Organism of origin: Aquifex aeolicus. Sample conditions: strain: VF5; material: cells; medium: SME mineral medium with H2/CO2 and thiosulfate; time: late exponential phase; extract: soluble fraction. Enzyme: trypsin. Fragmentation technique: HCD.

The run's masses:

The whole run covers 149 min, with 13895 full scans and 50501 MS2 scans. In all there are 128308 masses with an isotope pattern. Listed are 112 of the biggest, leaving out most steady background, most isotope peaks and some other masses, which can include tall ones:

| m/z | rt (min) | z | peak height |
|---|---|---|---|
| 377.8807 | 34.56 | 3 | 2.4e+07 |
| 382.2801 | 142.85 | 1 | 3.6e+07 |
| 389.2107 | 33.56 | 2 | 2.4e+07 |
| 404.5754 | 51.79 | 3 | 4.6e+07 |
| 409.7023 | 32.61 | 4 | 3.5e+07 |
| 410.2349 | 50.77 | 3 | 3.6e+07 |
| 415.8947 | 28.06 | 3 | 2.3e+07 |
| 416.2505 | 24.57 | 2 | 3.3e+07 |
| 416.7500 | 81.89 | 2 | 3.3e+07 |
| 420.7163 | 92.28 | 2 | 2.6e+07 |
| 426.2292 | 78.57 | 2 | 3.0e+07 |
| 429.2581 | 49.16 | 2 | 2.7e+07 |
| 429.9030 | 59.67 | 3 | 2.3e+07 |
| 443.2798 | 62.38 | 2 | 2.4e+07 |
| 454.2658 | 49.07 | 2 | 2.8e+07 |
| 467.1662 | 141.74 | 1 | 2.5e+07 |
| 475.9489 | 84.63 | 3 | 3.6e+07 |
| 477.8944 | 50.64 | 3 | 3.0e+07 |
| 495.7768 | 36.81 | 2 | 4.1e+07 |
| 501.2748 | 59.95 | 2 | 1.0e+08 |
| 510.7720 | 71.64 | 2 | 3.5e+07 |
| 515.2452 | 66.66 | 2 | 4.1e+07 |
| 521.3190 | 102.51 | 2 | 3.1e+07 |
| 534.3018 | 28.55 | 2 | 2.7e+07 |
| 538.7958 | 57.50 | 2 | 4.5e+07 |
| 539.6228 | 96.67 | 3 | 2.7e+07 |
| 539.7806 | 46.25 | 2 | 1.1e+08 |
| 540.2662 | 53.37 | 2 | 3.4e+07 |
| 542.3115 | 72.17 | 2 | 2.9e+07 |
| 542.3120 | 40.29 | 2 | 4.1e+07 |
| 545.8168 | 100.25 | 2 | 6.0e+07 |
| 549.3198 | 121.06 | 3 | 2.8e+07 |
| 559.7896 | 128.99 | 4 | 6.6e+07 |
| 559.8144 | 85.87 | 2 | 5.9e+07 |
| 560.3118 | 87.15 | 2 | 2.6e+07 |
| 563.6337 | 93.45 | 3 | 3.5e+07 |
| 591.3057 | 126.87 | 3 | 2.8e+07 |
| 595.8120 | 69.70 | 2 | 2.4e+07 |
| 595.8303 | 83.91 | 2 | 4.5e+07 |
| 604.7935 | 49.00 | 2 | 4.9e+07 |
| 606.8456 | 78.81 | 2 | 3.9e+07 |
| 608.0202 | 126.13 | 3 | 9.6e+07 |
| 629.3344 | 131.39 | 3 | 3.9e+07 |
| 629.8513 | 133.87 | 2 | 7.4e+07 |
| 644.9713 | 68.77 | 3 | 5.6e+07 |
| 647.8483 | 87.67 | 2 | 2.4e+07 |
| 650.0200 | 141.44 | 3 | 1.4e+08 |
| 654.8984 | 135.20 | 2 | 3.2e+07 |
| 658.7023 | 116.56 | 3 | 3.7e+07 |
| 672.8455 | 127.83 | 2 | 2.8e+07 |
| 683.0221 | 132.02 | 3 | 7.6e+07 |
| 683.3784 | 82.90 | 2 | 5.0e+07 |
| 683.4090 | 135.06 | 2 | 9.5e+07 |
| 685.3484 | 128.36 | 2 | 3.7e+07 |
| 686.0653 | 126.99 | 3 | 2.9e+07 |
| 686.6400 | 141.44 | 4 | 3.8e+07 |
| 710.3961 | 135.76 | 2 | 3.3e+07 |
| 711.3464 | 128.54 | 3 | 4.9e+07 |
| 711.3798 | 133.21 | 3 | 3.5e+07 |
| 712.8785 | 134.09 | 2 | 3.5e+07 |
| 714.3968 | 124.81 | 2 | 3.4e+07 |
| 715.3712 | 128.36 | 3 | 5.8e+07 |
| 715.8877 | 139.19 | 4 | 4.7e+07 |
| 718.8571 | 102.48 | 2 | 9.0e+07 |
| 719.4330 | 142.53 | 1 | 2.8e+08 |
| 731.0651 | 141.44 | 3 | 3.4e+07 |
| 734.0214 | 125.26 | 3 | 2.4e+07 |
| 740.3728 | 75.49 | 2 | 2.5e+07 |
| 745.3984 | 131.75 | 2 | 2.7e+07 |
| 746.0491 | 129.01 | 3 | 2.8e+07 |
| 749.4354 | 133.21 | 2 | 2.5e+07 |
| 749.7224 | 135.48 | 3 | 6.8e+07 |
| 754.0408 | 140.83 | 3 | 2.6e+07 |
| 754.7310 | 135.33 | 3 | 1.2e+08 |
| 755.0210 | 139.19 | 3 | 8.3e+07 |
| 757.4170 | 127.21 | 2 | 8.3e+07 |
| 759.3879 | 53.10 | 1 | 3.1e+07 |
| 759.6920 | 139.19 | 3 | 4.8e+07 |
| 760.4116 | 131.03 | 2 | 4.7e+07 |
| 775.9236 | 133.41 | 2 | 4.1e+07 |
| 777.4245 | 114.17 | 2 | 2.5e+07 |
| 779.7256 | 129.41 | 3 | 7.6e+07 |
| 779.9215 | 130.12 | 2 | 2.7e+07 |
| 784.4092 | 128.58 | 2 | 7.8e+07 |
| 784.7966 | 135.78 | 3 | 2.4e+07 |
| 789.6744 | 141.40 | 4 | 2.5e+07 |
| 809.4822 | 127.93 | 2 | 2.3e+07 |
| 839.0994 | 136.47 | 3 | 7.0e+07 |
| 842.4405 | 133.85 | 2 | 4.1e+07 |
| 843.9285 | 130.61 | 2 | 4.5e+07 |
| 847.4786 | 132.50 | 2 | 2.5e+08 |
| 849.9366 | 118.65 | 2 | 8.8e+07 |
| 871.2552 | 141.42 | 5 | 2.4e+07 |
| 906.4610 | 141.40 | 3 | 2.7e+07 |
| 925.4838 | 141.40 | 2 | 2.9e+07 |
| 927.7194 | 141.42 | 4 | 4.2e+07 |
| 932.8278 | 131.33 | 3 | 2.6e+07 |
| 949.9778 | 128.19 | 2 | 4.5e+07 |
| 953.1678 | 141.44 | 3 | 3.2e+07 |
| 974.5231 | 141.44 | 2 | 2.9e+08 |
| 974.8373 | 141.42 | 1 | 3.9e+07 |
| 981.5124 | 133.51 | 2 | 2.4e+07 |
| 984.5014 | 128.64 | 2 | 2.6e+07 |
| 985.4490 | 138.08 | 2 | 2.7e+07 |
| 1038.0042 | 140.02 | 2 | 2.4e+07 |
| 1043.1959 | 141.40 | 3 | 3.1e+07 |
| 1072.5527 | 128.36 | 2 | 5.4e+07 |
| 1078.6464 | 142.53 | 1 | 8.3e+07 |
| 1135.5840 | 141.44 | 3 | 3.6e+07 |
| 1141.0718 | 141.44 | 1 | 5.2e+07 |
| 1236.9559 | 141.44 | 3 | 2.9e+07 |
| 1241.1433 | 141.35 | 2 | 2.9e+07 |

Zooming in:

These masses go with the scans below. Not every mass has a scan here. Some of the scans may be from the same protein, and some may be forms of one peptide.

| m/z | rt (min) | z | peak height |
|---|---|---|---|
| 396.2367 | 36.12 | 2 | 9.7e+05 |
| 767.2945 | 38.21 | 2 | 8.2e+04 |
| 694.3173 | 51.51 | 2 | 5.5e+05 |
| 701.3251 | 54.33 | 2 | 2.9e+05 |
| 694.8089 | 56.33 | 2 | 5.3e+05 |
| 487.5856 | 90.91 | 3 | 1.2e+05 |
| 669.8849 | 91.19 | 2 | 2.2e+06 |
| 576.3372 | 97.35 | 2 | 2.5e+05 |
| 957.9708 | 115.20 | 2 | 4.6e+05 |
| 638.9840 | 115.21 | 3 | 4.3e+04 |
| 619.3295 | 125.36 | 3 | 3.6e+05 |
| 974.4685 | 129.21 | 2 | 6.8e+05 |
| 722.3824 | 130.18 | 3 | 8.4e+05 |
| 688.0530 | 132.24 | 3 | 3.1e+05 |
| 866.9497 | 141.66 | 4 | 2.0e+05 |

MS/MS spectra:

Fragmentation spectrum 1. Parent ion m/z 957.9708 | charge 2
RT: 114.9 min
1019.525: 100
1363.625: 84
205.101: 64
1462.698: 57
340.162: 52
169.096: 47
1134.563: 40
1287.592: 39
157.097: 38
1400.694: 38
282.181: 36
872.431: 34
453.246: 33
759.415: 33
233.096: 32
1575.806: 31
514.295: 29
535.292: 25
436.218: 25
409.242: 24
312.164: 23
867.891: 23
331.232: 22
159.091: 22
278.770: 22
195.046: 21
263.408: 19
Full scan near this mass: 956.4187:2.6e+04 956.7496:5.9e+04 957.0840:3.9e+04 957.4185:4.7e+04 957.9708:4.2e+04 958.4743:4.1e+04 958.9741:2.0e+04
Leading candidate: GNPALVNDDPYGQGWIAK (confidence 90%)
Source protein: Glycine cleavage system H protein 5 (gcvH5, O66720)
Peak identities: y9 1019.525; y12 1363.625; y13 1462.698; b4 340.162; internal PA 169.096; y10 1134.563; internal PAL 282.181; y16^2+ 872.431; b5 453.246; y7 759.415; y14 1575.806; b6-NH3 535.292; b5-NH3 436.218; a4 312.164; y3 331.232; immonium W 159.091

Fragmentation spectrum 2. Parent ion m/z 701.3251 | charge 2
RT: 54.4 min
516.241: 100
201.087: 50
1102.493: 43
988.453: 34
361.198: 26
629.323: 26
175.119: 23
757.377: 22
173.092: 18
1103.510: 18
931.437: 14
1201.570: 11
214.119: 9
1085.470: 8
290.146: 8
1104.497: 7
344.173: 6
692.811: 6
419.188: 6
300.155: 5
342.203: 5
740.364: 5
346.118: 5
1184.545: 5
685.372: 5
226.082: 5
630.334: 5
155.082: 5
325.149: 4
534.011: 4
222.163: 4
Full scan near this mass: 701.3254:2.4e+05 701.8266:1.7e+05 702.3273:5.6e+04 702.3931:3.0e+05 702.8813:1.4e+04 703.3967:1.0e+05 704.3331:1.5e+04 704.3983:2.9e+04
Leading candidate: AEVNGC[+71.0371]QLPEDR (confidence 90%)
Source protein: Glycine cleavage system H protein 5 (gcvH5, O66720)
Peak identities: y4 516.241; b2 201.087; y9 1102.493; y8 988.453; y5 629.323; y1 175.119; y6 757.377; a2 173.092; y7 931.437; y10 1201.570; internal VN 214.119; y9-NH3 1085.470; y2 290.146; parent-NH3^2+ 692.811; y3 419.188; b3 300.155; y6-NH3 740.364; internal NGC[+71.0371] 346.118; y10-NH3 1184.545

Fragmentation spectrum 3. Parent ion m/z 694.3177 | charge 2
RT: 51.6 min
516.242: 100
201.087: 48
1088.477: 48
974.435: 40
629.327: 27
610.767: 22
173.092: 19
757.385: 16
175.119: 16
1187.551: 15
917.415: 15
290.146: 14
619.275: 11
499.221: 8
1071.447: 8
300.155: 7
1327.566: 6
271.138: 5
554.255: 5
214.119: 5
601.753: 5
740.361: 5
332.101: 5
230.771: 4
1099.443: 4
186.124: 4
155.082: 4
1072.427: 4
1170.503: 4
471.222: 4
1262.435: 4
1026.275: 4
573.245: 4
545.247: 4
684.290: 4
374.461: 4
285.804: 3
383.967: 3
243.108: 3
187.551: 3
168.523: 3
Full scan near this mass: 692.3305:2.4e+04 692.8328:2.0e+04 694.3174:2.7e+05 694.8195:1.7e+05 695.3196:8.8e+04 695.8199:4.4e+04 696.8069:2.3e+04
Relative to scan 2, the neutral mass is about 14.01 Da lighter. Recurring here: that scan's b2, b3, y1, y2, y4, y5 and y6. Shifted by that mass: that scan's y7 to 917.415, y8 to 974.435, y9 to 1088.477, y10 to 1187.551.
Leading candidate: AEVNGC[+57.0215]QLPEDR (confidence 99%)
Source protein: Glycine cleavage system H protein 5 (gcvH5, O66720)
Peak identities: y4 516.242; b2 201.087; y9 1088.477; y8 974.435; y5 629.327; a2 173.092; y6 757.385; y1 175.119; y10 1187.551; y7 917.415; y2 290.146; y4-NH3 499.221; y9-NH3 1071.447; b3 300.155; internal VNG 271.138; internal VN 214.119; y6-NH3 740.361; internal NGC[+57.0215] 332.101; internal VN-CO 186.124; b5 471.222

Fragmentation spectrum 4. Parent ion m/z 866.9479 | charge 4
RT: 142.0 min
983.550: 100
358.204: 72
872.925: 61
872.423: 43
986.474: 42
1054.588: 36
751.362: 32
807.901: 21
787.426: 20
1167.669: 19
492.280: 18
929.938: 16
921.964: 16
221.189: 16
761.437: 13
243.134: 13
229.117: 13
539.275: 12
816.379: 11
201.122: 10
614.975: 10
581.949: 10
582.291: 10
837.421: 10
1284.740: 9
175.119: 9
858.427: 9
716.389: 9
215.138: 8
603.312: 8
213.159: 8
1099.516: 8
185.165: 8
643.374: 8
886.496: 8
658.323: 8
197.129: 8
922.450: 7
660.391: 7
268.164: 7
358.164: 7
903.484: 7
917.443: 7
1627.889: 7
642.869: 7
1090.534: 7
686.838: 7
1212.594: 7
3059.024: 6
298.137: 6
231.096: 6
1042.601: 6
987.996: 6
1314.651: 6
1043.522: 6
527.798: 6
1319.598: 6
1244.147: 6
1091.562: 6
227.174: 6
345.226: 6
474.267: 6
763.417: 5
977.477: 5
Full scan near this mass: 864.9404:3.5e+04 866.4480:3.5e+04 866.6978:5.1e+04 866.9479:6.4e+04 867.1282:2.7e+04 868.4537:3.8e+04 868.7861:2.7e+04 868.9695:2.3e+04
Leading candidate: not identified

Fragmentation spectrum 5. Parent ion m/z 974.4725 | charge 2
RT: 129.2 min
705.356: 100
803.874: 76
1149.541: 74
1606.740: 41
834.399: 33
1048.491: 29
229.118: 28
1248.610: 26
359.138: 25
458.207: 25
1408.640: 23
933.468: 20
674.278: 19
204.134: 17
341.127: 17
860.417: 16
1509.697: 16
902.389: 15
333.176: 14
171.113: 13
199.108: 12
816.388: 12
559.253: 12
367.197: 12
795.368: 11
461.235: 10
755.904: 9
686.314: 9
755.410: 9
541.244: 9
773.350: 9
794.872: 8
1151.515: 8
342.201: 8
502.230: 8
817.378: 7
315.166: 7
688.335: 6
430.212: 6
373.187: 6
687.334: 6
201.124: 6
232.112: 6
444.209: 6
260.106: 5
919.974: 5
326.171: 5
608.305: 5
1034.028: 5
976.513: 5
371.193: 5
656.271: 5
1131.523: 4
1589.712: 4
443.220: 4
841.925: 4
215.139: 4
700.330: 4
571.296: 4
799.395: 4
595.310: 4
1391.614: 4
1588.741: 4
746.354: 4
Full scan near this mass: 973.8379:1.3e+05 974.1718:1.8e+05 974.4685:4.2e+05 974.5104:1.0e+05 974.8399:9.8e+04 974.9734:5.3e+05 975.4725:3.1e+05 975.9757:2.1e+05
Leading candidate: IDIPTC[+57.0215]VTDVEPFQEGK (confidence 99%)
Source protein: Cytochrome oxidase subunit II (coxB2, G5DGC8)
Peak identities: y6 705.356; y14^2+ 803.874; y10 1149.541; y14 1606.740; y7 834.399; y9 1048.491; b2 229.118; y11 1248.610; internal PTC[+57.0215] 359.138; internal PTC[+57.0215]V 458.207; y12 1408.640; y8 933.468; internal PTC[+57.0215]VTD 674.278; y2 204.134; internal PTC[+57.0215]-H2O 341.127; y15^2+ 860.417; y13 1509.697; y3 333.176; internal PT-CO 171.113; internal PT 199.108; y7-H2O 816.388; internal PTC[+57.0215]VT 559.253; y14-NH3^2+ 795.368; y4 461.235; y14-H2O^2+ 794.872; b3 342.201; internal EPFQ 502.230; y7-NH3 817.378; y3-H2O 315.166; y6-NH3 688.335; internal PFQ 373.187; a2 201.124; internal C[+57.0215]V-CO 232.112; y4-NH3 444.209; internal C[+57.0215]V 260.106; internal DIP 326.171; y5 608.305; y10-H2O 1131.523; y14-NH3 1589.712; y4-H2O 443.220; b6 700.330; b7 799.395; y12-NH3 1391.614; y14-H2O 1588.741

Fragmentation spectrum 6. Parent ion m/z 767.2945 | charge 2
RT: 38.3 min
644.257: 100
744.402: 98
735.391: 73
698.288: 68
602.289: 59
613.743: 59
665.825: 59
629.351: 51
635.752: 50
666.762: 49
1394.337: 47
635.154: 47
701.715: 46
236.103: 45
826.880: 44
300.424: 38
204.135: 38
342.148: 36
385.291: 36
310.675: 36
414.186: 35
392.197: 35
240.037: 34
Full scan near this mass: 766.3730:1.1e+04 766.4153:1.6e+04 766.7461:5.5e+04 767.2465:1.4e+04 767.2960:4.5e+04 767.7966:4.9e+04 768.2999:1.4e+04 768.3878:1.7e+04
Leading candidate: none found

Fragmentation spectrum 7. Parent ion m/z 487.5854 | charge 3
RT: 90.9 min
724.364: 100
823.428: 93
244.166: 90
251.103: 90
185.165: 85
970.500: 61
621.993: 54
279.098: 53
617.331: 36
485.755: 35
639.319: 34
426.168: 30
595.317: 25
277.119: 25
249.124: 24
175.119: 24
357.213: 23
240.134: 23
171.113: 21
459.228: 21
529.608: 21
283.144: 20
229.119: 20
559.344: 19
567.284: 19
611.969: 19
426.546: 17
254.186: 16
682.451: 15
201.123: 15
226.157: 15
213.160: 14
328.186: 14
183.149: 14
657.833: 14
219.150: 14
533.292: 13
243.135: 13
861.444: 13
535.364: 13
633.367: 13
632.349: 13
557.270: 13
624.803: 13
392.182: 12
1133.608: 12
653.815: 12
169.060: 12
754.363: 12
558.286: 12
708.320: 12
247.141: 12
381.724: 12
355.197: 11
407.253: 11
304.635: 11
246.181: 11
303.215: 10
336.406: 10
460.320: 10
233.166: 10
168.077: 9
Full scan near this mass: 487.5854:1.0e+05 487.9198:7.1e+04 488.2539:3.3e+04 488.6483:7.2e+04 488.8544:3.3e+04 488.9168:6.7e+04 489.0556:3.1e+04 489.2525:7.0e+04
Leading candidate: VIDYFVEEYKR (confidence 99%)
Source protein: tRNA-specific 2-thiouridylase MnmA (mnmA, O67274)
Peak identities: y5 724.364; y6 823.428; a2 185.165; y7 970.500; y7^2+ 485.755; internal DYF 426.168; y4 595.317; y1 175.119; y8^2+ 567.284; b2 213.160; b3 328.186; y9^2+ 624.803; internal IDY 392.182; y8-H2O^2+ 558.286; y2 303.215

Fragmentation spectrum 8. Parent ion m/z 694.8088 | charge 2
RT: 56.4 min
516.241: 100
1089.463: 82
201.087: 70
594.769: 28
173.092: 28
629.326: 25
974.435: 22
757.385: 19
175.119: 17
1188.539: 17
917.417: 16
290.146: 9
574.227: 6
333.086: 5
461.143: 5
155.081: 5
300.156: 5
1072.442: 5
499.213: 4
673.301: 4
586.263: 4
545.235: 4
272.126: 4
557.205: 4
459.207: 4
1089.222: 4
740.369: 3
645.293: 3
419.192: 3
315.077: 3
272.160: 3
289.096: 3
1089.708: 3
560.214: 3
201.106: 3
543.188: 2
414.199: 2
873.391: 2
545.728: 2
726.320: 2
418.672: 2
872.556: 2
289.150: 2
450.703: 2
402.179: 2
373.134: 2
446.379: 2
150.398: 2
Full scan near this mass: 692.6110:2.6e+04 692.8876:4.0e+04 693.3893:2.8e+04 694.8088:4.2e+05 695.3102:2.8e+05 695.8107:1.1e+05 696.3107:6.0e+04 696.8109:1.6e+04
Compared with scan 3, this peptide measures about 0.98 Da heavier. The peaks in common include scan 3's b3, y1, y2, y4, y5, y6, y7 and y8. Moved by the same mass: that scan's y9 to 1089.463, y10 to 1188.539.
Leading candidate: AEVN[+0.9840]GC[+57.0215]QLPEDR (confidence 99%)
Source protein: Glycine cleavage system H protein 5 (gcvH5, O66720)
Peak identities: y4 516.241; y9 1089.463; b2 201.087; y10^2+ 594.769; a2 173.092; y5 629.326; y8 974.435; y6 757.385; y1 175.119; y10 1188.539; y7 917.417; y2 290.146; internal N[+0.9840]GC[+57.0215] 333.086; internal N[+0.9840]GC[+57.0215]Q 461.143; b3 300.156; y9-NH3 1072.442; y4-NH3 499.213; y10-NH3^2+ 586.263; y9^2+ 545.235; internal VN[+0.9840]G 272.126; y7^2+ 459.207; y3 419.192; a3 272.160; internal C[+57.0215]Q 289.096; y7-NH3^2+ 450.703; internal C[+57.0215]QL 402.179

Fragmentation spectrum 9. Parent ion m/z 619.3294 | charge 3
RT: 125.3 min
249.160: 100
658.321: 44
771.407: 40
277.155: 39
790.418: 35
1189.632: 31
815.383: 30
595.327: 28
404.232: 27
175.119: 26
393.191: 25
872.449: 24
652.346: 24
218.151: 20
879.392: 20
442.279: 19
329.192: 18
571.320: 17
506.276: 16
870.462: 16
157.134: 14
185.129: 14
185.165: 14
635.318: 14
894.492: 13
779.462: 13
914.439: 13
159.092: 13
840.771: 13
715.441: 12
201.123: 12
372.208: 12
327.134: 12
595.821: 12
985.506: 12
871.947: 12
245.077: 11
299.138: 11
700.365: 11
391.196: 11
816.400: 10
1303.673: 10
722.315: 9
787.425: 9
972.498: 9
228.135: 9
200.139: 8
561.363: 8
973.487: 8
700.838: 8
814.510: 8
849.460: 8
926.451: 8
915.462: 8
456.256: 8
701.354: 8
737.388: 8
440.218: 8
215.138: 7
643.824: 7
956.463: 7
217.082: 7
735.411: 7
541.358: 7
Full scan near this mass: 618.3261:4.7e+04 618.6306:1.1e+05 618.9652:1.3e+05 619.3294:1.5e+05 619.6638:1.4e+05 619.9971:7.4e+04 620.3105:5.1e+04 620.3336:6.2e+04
Leading candidate: LYYINPDKNAFIWAK (confidence 99%)
Source protein: Glycine cleavage system H protein 5 (gcvH5, O66720)
Peak identities: a2 249.160; b2 277.155; y13^2+ 790.418; y10 1189.632; y10^2+ 595.327; y3 404.232; y14^2+ M+1 872.449; y11^2+ 652.346; y2 218.151; immonium W 159.092; y2-NH3 201.123; y14^2+ 871.947; y12-NH3^2+ 700.365; internal YIN 391.196; y11 1303.673; y2-H2O 200.139; y7 849.460; b3 440.218; y11-NH3^2+ 643.824; y6 735.411

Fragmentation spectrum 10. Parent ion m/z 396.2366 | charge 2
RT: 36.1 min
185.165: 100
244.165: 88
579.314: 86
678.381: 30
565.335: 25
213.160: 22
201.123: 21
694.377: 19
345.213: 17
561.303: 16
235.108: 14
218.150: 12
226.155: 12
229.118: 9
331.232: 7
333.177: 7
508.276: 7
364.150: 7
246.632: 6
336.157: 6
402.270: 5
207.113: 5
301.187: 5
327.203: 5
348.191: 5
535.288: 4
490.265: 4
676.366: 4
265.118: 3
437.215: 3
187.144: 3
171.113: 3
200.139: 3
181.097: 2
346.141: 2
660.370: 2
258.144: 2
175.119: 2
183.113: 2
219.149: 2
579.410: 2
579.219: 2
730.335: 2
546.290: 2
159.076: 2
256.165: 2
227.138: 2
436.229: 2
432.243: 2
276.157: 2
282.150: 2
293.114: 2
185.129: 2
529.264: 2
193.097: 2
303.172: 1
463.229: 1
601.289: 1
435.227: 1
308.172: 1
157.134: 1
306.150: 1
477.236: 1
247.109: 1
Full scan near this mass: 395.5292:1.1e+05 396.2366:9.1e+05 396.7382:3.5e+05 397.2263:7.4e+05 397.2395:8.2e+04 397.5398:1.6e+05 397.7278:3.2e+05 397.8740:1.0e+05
Leading candidate: LVAYTPK (confidence 99%)
Source protein: Glycine cleavage system H protein 5 (gcvH5, O66720)
Peak identities: a2 185.165; y2 244.165; y5 579.314; y6 678.381; b2 213.160; y3 345.213; y5-H2O 561.303; internal AY 235.108; y2-H2O 226.155; y4 508.276; internal AYT 336.157; internal AY-CO 207.113; y3-H2O 327.203; y4-H2O 490.265; internal YT 265.118; internal VA 171.113; y6-H2O 660.370; y2-NH3 227.138; internal YT-H2O 247.109

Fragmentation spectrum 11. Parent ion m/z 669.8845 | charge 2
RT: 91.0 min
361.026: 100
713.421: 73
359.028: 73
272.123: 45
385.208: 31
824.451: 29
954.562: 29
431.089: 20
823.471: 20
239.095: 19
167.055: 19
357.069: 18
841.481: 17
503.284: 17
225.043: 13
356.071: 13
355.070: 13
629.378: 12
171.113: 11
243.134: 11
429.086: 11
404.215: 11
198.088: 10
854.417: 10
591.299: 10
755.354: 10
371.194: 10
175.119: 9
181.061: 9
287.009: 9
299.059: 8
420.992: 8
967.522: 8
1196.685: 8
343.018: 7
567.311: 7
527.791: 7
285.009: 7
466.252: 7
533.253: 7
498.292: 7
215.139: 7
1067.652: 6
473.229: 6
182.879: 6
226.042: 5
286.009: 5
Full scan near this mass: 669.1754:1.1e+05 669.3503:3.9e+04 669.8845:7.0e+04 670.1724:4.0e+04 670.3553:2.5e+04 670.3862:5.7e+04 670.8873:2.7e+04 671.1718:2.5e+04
Leading candidate: AAELLQPIVQEK (confidence 99%)
Source protein: Glycine cleavage system H protein 5 (gcvH5, O66720)
Peak identities: y6 713.421; b3 272.123; b4 385.208; y7-NH3 824.451; y8 954.562; y7-H2O 823.471; y7 841.481; y4 503.284; y3 404.215; y10 1196.685; internal PIVQE 567.311; b5 498.292; y9 1067.652

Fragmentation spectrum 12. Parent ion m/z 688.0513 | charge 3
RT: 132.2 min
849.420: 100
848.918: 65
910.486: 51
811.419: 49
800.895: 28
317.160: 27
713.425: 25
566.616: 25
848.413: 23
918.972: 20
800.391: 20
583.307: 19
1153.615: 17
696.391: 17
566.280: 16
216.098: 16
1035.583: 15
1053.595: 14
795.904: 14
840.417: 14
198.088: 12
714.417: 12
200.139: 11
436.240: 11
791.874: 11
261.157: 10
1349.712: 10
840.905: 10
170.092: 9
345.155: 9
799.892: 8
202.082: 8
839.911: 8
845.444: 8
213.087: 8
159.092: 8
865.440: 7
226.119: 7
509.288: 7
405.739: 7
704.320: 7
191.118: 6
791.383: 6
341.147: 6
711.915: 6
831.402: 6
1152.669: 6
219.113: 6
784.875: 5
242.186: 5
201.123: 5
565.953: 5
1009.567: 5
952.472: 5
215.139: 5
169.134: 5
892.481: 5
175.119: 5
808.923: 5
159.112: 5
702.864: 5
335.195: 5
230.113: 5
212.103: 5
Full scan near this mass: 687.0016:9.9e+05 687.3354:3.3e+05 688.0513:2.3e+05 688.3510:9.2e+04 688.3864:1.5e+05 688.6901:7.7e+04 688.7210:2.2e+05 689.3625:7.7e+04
Leading candidate: GATEIKIPVGSVVDIFTTSK (confidence 99%)
Source protein: Cytochrome oxidase subunit II (coxB2, G5DGC8)
Peak identities: y8 910.486; y7 811.419; b7 713.425; y5 583.307; y11 1153.615; y6 696.391; y5-NH3 566.280; b11-H2O 1035.583; b11 1053.595; y4 436.240; y3-H2O^2+ 159.092; b8^2+ 405.739; b4-H2O 341.147; b12 1152.669; y9 1009.567; y8-H2O 892.481; y3 335.195; b3 230.113; b3-H2O 212.103

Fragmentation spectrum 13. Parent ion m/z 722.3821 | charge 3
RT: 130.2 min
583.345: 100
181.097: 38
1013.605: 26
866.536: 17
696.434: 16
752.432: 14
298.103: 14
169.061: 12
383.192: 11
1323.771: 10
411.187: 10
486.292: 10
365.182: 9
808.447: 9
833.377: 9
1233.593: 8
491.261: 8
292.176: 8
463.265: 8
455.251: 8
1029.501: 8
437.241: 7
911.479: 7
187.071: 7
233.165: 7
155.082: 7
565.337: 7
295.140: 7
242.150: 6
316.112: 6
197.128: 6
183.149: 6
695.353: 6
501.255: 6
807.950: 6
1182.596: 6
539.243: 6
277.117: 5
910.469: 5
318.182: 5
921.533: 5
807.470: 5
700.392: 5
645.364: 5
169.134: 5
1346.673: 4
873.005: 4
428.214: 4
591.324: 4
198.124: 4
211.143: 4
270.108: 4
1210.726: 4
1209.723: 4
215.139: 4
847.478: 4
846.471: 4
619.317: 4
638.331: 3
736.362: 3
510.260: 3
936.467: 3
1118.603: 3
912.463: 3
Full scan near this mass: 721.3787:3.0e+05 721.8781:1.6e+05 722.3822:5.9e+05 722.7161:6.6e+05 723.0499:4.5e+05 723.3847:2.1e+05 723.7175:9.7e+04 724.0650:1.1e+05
Leading candidate: no confident match

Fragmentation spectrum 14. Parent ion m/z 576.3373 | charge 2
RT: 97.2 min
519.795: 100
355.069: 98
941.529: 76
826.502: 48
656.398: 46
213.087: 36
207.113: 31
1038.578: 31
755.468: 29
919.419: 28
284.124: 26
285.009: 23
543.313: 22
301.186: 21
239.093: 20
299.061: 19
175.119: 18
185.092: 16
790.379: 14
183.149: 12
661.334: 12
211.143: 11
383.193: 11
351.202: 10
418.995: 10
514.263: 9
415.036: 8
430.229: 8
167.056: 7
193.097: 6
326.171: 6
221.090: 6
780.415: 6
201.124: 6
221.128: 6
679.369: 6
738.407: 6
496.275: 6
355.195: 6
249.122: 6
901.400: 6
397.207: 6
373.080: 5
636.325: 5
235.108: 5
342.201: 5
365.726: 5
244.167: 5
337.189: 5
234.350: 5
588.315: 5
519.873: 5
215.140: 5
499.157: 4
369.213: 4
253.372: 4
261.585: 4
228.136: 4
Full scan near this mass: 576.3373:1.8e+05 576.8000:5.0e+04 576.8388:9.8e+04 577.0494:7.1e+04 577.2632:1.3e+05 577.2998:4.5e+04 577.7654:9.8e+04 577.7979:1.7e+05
Leading candidate: unassigned
Part of the spectrum fits: AYEEFYGFK (2+), giving b2 235.108; y3 351.202; y4 514.263; y5 661.334; y6 790.379; y7 919.419

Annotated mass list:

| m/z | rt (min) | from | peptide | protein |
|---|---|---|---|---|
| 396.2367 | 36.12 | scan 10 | LVAYTPK | gcvH5 |
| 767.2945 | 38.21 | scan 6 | unknown | - |
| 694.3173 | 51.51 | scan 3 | AEVNGC[+57.0215]QLPEDR | gcvH5 |
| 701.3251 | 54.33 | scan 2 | AEVNGC[+71.0371]QLPEDR | gcvH5 |
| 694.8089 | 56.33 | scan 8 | AEVN[+0.9840]GC[+57.0215]QLPEDR | gcvH5 |
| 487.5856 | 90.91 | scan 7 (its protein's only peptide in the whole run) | VIDYFVEEYKR | mnmA (rests on one peptide) |
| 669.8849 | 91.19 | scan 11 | AAELLQPIVQEK | gcvH5 |
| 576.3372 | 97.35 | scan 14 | unknown | - |
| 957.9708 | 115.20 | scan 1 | GNPALVNDDPYGQGWIAK | gcvH5 |
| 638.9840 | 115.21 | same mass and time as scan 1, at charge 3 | GNPALVNDDPYGQGWIAK | gcvH5 |
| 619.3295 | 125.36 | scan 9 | LYYINPDKNAFIWAK | gcvH5 |
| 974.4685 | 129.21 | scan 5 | IDIPTC[+57.0215]VTDVEPFQEGK | coxB2 |
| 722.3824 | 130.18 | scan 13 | unknown | - |
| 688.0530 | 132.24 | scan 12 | GATEIKIPVGSVVDIFTTSK | coxB2 |
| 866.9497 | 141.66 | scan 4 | unknown | - |

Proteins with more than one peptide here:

- Scans 1, 2, 3, 8, 9, 10 and 11: 5 peptides of Glycine cleavage system H protein 5 (gcvH5, O66720). These scans cover residues 2-28, 49-55, 96-113 and 132-143 of its 148 residues.
- Scans 5 and 12: 2 peptides of Cytochrome oxidase subunit II (coxB2, G5DGC8). These scans cover residues 32-48 and 73-92 of its 149 residues.